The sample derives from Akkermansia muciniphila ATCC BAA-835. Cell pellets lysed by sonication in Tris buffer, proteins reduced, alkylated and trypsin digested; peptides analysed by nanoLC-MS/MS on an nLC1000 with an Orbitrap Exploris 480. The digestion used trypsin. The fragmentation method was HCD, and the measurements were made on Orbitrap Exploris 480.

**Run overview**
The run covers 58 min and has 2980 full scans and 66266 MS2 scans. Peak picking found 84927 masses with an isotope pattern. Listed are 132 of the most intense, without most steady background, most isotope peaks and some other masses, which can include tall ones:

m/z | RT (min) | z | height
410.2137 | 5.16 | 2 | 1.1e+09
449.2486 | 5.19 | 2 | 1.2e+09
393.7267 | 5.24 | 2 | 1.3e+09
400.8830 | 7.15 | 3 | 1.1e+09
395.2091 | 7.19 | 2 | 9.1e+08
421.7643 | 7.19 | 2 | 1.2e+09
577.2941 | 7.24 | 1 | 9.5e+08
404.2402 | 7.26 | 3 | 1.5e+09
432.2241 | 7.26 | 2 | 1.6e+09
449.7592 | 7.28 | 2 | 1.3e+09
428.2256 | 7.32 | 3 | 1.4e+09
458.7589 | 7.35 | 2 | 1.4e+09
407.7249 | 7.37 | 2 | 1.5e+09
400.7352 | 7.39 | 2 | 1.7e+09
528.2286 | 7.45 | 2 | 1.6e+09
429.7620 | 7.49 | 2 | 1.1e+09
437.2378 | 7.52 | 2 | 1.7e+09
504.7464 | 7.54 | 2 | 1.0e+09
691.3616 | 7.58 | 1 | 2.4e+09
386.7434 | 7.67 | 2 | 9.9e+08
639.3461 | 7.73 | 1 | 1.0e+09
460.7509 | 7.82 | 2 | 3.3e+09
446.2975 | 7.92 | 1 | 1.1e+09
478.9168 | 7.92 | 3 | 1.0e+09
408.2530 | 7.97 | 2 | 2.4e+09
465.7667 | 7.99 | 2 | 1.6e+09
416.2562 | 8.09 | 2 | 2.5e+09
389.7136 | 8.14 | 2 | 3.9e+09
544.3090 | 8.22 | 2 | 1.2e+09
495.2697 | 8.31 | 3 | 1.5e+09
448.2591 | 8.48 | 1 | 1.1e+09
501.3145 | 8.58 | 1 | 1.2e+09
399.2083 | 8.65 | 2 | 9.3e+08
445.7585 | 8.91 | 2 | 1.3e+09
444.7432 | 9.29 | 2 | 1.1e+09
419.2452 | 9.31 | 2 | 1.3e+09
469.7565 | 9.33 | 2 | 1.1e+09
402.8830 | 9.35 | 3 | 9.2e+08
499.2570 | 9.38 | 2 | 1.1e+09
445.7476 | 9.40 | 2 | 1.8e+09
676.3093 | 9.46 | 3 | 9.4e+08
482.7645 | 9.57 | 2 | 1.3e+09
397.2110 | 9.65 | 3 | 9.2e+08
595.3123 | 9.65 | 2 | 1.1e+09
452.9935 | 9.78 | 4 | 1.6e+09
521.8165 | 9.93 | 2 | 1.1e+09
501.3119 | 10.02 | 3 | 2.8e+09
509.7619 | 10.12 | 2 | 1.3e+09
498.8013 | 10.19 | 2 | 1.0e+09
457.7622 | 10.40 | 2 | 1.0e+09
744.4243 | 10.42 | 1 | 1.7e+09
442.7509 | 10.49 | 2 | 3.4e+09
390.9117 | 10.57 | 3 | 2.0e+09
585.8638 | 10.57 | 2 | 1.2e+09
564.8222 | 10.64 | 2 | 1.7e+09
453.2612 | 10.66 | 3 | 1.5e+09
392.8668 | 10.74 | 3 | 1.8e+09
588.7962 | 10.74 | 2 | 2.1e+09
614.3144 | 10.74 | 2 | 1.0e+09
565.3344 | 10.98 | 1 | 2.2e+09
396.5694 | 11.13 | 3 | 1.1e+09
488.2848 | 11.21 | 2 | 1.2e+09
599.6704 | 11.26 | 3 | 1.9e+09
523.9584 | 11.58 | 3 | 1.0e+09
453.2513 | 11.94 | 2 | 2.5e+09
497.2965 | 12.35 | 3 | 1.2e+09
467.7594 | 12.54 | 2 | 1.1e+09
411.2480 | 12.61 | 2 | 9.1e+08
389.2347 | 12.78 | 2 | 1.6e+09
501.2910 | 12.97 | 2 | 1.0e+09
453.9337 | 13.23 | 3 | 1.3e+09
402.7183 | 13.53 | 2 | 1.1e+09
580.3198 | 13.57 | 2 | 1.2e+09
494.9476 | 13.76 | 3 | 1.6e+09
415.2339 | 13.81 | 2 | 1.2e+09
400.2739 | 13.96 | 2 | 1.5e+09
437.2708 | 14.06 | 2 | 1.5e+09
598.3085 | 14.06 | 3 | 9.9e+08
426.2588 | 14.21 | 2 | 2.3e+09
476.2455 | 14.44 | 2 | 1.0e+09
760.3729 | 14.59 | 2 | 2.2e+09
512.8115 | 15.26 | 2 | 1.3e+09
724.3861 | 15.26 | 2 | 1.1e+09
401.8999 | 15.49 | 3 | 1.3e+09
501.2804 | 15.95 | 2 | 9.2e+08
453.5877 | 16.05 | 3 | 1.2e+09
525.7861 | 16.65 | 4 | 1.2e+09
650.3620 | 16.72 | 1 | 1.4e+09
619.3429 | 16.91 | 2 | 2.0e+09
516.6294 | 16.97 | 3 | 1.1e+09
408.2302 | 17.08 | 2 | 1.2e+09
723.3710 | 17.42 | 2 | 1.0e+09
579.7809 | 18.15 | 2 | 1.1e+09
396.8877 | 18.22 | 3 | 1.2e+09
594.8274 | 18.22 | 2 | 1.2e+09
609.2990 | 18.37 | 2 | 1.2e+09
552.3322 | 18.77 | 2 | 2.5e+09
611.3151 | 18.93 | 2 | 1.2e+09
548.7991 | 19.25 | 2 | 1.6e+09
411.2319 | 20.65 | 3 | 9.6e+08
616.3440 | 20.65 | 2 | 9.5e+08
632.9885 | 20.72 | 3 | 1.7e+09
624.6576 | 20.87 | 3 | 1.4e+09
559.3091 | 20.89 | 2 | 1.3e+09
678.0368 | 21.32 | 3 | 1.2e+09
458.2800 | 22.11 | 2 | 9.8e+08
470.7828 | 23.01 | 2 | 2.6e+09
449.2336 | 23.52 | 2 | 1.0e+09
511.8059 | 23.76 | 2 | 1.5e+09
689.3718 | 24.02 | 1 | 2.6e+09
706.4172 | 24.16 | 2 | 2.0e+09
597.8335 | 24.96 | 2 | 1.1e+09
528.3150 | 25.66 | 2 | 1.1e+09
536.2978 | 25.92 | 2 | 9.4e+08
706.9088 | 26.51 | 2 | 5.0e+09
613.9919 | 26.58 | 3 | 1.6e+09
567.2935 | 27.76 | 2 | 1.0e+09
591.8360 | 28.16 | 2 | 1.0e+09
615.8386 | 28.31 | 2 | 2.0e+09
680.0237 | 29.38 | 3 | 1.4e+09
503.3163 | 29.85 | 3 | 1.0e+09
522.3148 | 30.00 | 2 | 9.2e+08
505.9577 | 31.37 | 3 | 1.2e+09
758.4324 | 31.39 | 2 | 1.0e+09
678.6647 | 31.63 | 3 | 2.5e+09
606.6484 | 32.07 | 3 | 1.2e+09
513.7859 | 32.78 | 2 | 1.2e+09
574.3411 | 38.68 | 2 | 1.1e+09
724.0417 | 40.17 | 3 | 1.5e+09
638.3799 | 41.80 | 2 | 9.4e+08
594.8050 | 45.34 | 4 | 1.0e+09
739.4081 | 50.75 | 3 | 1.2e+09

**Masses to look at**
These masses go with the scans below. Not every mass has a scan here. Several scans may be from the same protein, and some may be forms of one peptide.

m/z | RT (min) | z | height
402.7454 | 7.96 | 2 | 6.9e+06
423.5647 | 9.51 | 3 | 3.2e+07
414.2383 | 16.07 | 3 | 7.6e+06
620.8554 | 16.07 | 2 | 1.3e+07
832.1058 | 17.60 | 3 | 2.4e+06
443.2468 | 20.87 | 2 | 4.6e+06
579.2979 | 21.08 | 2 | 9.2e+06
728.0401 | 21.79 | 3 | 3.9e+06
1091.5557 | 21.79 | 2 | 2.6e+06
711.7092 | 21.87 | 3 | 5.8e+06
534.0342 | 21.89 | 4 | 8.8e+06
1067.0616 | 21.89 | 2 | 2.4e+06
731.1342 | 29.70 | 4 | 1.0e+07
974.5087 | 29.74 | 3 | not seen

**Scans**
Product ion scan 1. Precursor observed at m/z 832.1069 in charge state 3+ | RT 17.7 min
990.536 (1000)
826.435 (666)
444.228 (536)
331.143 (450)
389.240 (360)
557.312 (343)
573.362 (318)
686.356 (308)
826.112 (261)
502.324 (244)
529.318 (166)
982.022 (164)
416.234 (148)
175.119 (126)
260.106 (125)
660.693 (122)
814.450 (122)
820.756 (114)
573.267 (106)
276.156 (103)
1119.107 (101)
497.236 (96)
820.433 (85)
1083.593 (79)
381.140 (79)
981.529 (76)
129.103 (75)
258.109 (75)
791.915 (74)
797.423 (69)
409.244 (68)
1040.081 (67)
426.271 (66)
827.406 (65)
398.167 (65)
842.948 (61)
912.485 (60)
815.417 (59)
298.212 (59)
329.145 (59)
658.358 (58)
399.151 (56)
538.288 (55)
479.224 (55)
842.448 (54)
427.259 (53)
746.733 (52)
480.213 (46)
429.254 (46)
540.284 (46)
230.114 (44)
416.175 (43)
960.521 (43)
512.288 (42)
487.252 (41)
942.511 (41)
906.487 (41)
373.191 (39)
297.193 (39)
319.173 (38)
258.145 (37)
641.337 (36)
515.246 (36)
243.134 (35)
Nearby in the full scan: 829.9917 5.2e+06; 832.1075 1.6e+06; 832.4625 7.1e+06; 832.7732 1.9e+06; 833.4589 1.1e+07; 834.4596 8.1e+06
Candidate peptides:
1. QEASVPAKTPEELQQEELRRR - fairly high, 90%
Fragment ions: {"175.119": "y1", "230.114": "a2", "258.109": "b2", "258.145": "ASV internal", "297.193": "PAK internal", "329.145": "b3", "398.167": "b4-H2O", "399.151": "b4-NH3", "416.175": "b4", "487.252": "a5", "497.236": "b5-H2O", "515.246": "b5", "791.915": "y12++", "826.112": "parent-H2O+++", "826.435": "parent-NH3+++", "842.448": "y13++", "842.948": "y13++ iso1", "906.487": "y14++", "912.485": "b9", "981.529": "y16-H2O++", "982.022": "y16-NH3++", "990.536": "y16++", "1040.081": "y17++", "1083.593": "y18++", "1119.107": "y19++"}

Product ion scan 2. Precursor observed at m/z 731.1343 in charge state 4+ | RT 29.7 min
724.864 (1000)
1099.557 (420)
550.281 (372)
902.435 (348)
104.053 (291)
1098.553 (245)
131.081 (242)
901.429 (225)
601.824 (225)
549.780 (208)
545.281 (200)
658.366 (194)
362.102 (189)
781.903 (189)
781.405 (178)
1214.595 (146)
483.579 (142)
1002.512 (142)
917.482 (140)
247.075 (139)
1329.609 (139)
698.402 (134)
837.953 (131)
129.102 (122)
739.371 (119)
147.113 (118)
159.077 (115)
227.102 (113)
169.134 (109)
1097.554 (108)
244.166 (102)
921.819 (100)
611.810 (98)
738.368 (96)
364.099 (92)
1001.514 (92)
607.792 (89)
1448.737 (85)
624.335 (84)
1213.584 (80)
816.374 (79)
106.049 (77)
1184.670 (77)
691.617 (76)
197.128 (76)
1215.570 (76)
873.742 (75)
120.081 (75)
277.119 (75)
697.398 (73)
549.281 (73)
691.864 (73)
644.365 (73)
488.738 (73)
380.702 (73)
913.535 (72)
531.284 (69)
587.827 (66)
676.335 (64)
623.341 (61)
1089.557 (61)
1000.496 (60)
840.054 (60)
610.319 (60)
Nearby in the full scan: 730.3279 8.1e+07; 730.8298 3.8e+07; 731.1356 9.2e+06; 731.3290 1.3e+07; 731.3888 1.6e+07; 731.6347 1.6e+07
Candidate peptides:
1. SAPEKNYKDTILLPETGFPMRGDLTK - fairly high, 90%
Fragment ions: {"104.053": "Imm-M", "120.081": "Imm-F", "129.102": "y1-H2O", "131.081": "a2", "147.113": "y1", "159.077": "b2", "483.579": "y13+++", "611.810": "y11++", "676.335": "y12++", "691.617": "y24++++", "691.864": "y24++++ iso1", "724.864": "y13++", "781.405": "y14++", "781.903": "y14++ iso1", "837.953": "y15++", "901.429": "b8-NH3", "917.482": "y8", "921.819": "y24+++", "1002.512": "y18++", "1448.737": "y13"}
Further peaks fit a co-eluting peptide: MDDPVYDYELAK (2+), giving b2 247.075, b3 362.102, y5 623.341, y6 738.368, y8 1000.496, y9 1097.554

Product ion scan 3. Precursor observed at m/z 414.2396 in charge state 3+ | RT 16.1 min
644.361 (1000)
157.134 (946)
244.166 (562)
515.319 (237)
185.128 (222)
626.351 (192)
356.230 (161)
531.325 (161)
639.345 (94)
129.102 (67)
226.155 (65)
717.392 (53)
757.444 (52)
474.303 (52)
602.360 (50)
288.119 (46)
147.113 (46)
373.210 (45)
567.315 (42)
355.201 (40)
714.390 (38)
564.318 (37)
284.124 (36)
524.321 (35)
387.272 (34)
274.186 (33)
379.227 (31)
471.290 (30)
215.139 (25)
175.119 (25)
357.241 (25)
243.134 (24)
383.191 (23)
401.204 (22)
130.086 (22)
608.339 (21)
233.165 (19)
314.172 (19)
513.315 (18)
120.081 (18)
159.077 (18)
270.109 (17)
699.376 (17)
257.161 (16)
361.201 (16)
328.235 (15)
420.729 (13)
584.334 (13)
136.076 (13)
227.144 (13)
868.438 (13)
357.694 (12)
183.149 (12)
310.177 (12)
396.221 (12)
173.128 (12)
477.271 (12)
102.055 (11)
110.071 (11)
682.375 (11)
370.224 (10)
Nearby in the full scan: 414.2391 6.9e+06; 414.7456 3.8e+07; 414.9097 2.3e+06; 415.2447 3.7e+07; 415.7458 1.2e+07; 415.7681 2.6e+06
Candidate peptides:
1. KGAVPADAGSLVR - high, 99%
Fragment ions: {"120.081": "b3-H2O++", "175.119": "y1", "227.144": "b5++", "257.161": "b3", "274.186": "y2", "328.235": "a4", "356.230": "b4", "387.272": "y3", "474.303": "y4", "513.315": "y5-H2O", "524.321": "b6", "531.325": "y5", "602.360": "y6", "639.345": "b7", "699.376": "y7-H2O", "717.392": "y7"}
Further peaks fit a co-eluting peptide: AIETGLPK (2+), giving y1 147.113, b2 185.128, y2 244.166, b3 314.172, y5 515.319, y6 644.361, b7 682.375, y7 757.444

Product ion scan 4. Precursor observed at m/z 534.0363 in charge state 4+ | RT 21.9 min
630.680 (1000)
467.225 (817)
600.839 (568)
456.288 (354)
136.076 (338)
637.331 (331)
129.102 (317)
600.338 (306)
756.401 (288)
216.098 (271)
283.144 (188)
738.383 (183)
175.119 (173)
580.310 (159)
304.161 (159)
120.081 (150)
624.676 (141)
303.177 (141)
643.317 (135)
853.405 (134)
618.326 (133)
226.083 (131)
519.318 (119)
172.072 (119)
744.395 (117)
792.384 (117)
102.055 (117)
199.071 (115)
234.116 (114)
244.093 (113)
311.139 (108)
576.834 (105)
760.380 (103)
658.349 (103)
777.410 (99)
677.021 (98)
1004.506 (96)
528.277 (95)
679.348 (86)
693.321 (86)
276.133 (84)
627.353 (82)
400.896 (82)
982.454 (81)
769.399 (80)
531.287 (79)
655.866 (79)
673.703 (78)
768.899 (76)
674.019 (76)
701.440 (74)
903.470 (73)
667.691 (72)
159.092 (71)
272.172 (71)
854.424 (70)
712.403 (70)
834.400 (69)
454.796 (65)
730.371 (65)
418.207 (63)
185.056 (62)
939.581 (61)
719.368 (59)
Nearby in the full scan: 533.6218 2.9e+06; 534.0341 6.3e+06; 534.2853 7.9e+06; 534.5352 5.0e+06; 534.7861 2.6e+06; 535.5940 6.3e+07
Candidate peptides:
1. NEPVRLKKWEDTGLYER - high, 99%
Fragment ions: {"102.055": "Imm-E", "136.076": "Imm-Y", "159.092": "Imm-W", "175.119": "y1", "216.098": "a2", "226.083": "b2-H2O", "234.116": "y3++", "244.093": "b2", "304.161": "y2", "467.225": "y3", "580.310": "y4", "630.680": "y15+++", "637.331": "y5", "738.383": "y6", "768.899": "b13-NH3++", "769.399": "y12++", "777.410": "b13++", "853.405": "y7", "982.454": "y8"}

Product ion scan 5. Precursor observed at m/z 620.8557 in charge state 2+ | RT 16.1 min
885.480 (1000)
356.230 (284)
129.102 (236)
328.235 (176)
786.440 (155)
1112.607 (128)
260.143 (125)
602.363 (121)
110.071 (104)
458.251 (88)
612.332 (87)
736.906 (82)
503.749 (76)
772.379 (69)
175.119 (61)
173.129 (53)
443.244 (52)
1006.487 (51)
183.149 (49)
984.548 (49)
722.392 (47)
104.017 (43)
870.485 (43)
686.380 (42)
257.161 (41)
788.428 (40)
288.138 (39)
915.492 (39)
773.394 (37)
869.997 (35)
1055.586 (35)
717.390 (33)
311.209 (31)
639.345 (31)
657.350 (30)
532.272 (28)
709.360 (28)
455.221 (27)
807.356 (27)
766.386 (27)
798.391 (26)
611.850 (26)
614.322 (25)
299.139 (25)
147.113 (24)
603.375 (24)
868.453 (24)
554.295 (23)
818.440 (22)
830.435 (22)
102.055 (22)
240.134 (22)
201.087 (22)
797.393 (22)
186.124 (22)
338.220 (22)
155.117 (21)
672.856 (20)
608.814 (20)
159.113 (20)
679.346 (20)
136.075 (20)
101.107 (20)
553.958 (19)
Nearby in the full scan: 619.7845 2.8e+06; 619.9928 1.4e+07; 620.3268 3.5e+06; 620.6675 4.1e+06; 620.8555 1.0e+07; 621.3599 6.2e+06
Same neutral mass as scan 3, in a different charge state and at about the same time. Recurring here: that scan's b3, b4, b7, y1, y6 and y7.
Candidate peptides:
1. KGAVPADAGSLVR - high, 99%
Fragment ions: {"101.107": "a1", "175.119": "y1", "186.124": "b2", "240.134": "b3-NH3", "257.161": "b3", "328.235": "a4", "338.220": "b4-H2O", "356.230": "b4", "443.244": "y9++", "602.363": "y6", "611.850": "parent-H2O++", "639.345": "b7", "717.390": "y7", "788.428": "y8", "868.453": "y9-NH3", "885.480": "y9", "984.548": "y10", "1055.586": "y11", "1112.607": "y12"}

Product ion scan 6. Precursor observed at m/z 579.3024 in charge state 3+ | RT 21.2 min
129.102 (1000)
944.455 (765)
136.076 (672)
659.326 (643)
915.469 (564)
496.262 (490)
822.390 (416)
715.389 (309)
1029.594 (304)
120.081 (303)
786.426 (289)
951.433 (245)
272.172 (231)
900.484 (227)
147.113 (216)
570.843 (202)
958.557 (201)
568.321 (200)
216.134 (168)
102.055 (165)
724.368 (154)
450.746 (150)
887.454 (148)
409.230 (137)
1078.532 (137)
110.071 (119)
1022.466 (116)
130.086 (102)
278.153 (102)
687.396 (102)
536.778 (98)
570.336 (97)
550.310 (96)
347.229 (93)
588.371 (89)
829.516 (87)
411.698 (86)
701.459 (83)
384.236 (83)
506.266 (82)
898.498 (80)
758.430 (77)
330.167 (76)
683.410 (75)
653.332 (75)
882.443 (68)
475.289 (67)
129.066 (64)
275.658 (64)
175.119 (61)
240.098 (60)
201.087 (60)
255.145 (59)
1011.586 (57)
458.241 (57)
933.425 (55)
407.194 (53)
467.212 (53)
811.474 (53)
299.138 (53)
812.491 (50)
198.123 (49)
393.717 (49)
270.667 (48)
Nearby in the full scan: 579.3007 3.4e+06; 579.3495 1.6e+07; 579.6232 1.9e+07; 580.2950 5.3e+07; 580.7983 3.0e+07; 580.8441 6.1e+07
Candidate peptides: no confident match
Seems to contain ions of: KAEQLLQSLK (2+), giving y1 147.113, y3 347.229, y4 475.289, y5 588.371, b6 683.410, y6 701.459, y7 829.516, b8 898.498, y8 958.557, b9 1011.586, y9 1029.594

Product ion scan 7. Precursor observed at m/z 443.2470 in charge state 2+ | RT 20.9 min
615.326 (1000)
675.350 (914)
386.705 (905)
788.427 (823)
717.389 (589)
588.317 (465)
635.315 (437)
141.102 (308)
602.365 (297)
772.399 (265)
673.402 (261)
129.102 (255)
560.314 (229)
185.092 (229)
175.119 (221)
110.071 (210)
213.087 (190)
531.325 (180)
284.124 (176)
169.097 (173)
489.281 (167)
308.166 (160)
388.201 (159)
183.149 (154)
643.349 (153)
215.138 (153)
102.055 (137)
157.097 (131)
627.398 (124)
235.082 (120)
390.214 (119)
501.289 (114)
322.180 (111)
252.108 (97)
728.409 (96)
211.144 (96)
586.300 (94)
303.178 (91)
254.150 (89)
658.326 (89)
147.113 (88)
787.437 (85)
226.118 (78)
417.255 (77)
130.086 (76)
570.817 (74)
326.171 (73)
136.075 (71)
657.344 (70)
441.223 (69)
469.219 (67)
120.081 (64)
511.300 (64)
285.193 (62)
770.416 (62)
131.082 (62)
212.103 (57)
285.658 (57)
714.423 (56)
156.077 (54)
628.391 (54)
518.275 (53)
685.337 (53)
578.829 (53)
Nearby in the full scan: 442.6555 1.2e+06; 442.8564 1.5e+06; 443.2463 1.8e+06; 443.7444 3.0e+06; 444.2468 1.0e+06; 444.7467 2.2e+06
Compared with scan 5, this peptide measures about 355.22 Da lighter. The peaks in common include that scan's y1, y6, y7 and y8. Moved by the same mass: that scan's b7 to 284.124 (b3 here).
Candidate peptides:
1. PADAGSLVR - high, 99%
Fragment ions: {"141.102": "a2", "169.097": "b2", "175.119": "y1", "284.124": "b3", "531.325": "y5", "602.365": "y6", "717.389": "y7", "770.416": "y8-H2O", "788.427": "y8"}

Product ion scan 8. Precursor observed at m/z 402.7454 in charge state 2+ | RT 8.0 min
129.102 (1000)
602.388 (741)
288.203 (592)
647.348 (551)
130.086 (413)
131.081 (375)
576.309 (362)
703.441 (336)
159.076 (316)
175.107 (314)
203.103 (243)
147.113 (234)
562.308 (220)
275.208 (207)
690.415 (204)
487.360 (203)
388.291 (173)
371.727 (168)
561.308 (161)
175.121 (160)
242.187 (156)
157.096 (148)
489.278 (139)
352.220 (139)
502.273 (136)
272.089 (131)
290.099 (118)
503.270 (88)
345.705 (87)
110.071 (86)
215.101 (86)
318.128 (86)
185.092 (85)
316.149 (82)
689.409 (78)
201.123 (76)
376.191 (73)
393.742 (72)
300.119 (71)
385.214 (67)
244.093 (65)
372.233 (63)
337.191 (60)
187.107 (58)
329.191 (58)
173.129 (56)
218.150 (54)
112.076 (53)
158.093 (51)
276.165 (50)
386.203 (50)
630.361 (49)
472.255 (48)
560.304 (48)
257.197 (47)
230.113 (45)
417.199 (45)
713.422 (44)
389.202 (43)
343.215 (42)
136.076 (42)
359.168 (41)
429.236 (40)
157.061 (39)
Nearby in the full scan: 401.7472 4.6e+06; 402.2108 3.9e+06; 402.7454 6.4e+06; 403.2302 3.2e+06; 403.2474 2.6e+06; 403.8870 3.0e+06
Candidate peptides:
1. TTDVLKK - high, 99%
Fragment ions: {"129.102": "y1-H2O", "130.086": "y1-NH3", "147.113": "y1", "175.107": "a2", "185.092": "b2-H2O", "203.103": "b2", "257.197": "y2-H2O", "275.208": "y2", "300.119": "b3-H2O", "316.149": "TDV internal", "318.128": "b3", "343.215": "y6-H2O++", "352.220": "y6++", "388.291": "y3", "389.202": "a4", "393.742": "parent-H2O++", "417.199": "b4", "429.236": "TDVL internal", "487.360": "y4", "602.388": "y5", "703.441": "y6"}
Further peaks fit a co-eluting peptide: SAASLNSR (2+), giving b2 159.076, b3 230.113, y3 376.191, y4 489.278, y5 576.309, y6 647.348

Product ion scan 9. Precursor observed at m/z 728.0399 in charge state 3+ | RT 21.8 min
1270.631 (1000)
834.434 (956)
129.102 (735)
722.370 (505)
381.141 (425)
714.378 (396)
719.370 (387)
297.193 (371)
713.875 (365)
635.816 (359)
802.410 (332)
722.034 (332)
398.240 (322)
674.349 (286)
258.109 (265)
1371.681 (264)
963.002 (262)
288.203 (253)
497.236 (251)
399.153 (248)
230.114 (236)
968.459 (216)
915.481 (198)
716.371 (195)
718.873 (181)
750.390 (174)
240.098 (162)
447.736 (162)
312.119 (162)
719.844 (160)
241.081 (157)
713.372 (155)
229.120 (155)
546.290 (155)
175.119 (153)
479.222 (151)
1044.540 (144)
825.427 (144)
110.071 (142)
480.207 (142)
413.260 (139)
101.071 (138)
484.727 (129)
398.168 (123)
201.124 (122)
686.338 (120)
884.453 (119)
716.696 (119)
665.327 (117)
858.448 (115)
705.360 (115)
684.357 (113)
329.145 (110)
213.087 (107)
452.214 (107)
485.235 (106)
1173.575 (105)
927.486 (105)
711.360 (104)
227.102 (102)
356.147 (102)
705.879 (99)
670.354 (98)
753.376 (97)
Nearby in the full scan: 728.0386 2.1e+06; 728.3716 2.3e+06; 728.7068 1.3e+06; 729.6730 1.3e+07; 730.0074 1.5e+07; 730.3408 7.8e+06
Relative to scan 1, this peptide measures about 312.20 Da lighter. Shared peaks include that scan's b2, b3 and y1. Shifted by that mass, divided by the ion's charge: scan 1's y12++ to 635.816 (y10++ here), y13++ to 686.338 (y11++ here), y14++ to 750.390 (y12++ here), y16++ to 834.434 (y14++ here), y18++ to 927.486 (y16++ here).
Candidate peptides:
1. QEASVPAKTPEELQQEELR - high, 99%
Fragment ions: {"101.071": "a1", "175.119": "y1", "227.102": "PE internal", "230.114": "a2", "240.098": "b2-H2O", "241.081": "b2-NH3", "258.109": "b2", "288.203": "y2", "297.193": "PAK internal", "312.119": "b3-NH3", "329.145": "b3", "356.147": "PEE internal", "398.168": "b4-H2O", "398.240": "PAKT internal", "399.153": "b4-NH3", "447.736": "b9-H2O++", "497.236": "b5-H2O", "546.290": "y4", "635.816": "y10++", "665.327": "b7-H2O", "674.349": "y5", "686.338": "y11++", "722.034": "parent-H2O+++", "722.370": "parent-NH3+++", "750.390": "y12++", "802.410": "y6", "825.427": "y14-H2O++", "834.434": "y14++", "915.481": "y7", "927.486": "y16++", "963.002": "y17++", "1044.540": "y8", "1173.575": "y9", "1270.631": "y10", "1371.681": "y11"}

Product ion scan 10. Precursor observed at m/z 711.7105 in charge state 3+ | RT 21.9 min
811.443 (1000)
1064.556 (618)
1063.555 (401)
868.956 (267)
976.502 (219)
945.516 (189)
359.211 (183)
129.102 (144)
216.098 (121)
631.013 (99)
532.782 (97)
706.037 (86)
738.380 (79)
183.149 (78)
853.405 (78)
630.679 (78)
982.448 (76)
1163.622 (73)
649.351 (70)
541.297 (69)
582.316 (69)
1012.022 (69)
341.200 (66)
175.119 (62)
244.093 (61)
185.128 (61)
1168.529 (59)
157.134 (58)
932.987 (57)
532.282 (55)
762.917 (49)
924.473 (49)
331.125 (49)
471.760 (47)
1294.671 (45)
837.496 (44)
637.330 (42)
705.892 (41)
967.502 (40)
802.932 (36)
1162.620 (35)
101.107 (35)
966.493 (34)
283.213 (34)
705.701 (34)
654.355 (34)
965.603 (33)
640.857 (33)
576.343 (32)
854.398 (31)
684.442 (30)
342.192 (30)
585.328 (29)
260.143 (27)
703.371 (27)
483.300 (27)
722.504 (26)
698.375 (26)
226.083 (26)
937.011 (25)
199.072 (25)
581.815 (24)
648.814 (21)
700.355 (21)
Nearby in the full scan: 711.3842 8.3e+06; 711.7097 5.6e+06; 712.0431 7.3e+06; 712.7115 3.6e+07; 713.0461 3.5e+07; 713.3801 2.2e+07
The same neutral mass as scan 4, in a different charge state and at about the same time. The peaks in common include that scan's b2, y1, y5, y6, y7, y8 and y15+++.
Candidate peptides:
1. NEPVRLKKWEDTGLYER - high, 99%
Fragment ions: {"101.107": "Imm-K", "175.119": "y1", "216.098": "a2", "226.083": "b2-H2O", "244.093": "b2", "483.300": "b8++", "576.343": "b9++", "630.679": "y15+++", "631.013": "y15+++ iso1", "637.330": "y5", "640.857": "b10++", "648.814": "y10++", "698.375": "b11++", "705.701": "parent-H2O+++", "706.037": "parent-NH3+++", "738.380": "y6", "837.496": "b7", "853.405": "y7", "937.011": "y15-NH3++", "945.516": "y15++", "982.448": "y8", "1168.529": "y9"}

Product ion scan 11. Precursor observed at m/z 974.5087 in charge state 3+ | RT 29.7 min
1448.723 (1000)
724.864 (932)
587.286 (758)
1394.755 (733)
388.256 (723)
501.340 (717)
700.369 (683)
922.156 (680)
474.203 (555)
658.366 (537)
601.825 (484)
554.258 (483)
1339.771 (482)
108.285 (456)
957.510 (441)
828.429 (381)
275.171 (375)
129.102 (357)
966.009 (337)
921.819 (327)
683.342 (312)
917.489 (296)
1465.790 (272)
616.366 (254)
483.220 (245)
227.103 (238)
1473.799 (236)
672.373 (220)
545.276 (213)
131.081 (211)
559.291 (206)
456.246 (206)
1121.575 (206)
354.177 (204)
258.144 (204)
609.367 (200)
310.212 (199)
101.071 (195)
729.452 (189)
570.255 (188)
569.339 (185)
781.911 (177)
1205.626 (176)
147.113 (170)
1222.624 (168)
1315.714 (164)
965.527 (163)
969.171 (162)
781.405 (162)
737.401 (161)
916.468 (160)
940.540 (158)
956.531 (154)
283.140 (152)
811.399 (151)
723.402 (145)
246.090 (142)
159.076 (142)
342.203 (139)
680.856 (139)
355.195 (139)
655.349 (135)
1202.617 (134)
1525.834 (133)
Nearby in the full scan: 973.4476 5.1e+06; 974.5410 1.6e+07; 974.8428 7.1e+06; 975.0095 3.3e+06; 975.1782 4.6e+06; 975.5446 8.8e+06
The same neutral mass as scan 2, at another charge and at about the same time. The peaks in common include scan 2's b2, y1, y8, y13, y13++, y14++ and y24+++.
Candidate peptides:
1. SAPEKNYKDTILLPETGFPMRGDLTK - fairly high, 90%
Fragment ions: {"129.102": "y1-H2O", "131.081": "a2", "147.113": "y1", "159.076": "b2", "258.144": "y5-H2O++", "355.195": "PEK internal", "672.373": "y6-NH3", "680.856": "b12++", "724.864": "y13++", "737.401": "b13++", "781.405": "y14++", "781.911": "y14++ iso1", "917.489": "y8", "921.819": "y24+++", "922.156": "y24+++ iso1", "1121.575": "y10", "1222.624": "y11", "1448.723": "y13", "1473.799": "b13"}

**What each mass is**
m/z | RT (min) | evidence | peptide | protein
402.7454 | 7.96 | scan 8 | TTDVLKK | Protein-export membrane protein SecG (B2UQ47)
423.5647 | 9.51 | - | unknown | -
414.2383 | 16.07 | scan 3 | KGAVPADAGSLVR | Chloride channel core (B2UN00)
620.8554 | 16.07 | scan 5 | KGAVPADAGSLVR | Chloride channel core (B2UN00)
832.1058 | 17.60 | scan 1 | QEASVPAKTPEELQQEELRRR | Protein-export membrane protein SecG (B2UQ47)
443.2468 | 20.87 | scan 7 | PADAGSLVR | Chloride channel core (B2UN00)
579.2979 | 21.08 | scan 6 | unknown | -
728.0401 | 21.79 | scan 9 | QEASVPAKTPEELQQEELR | Protein-export membrane protein SecG (B2UQ47)
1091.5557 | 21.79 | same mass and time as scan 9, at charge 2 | QEASVPAKTPEELQQEELR | Protein-export membrane protein SecG (B2UQ47)
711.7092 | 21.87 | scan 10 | NEPVRLKKWEDTGLYER | ileS
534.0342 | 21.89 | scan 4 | NEPVRLKKWEDTGLYER | ileS
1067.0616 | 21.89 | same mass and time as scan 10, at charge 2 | NEPVRLKKWEDTGLYER | ileS
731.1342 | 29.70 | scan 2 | SAPEKNYKDTILLPETGFPMRGDLTK | ileS
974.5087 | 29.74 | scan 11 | SAPEKNYKDTILLPETGFPMRGDLTK | ileS

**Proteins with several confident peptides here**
- Scans 1, 8 and 9: 3 peptides of Protein-export membrane protein SecG (Amuc_0746, B2UQ47). These scans cover residues 58-64 and 107-127 of its 159 residues.
- Scans 2, 4, 10 and 11: 2 peptides of Isoleucine--tRNA ligase (ileS, A0AAX0WQ46). These scans cover residues 2-44 of its 909 residues.
- Scans 3, 5 and 7: 2 peptides of Chloride channel core (Amuc_0367, B2UN00). These scans cover residues 519-531 of its 595 residues.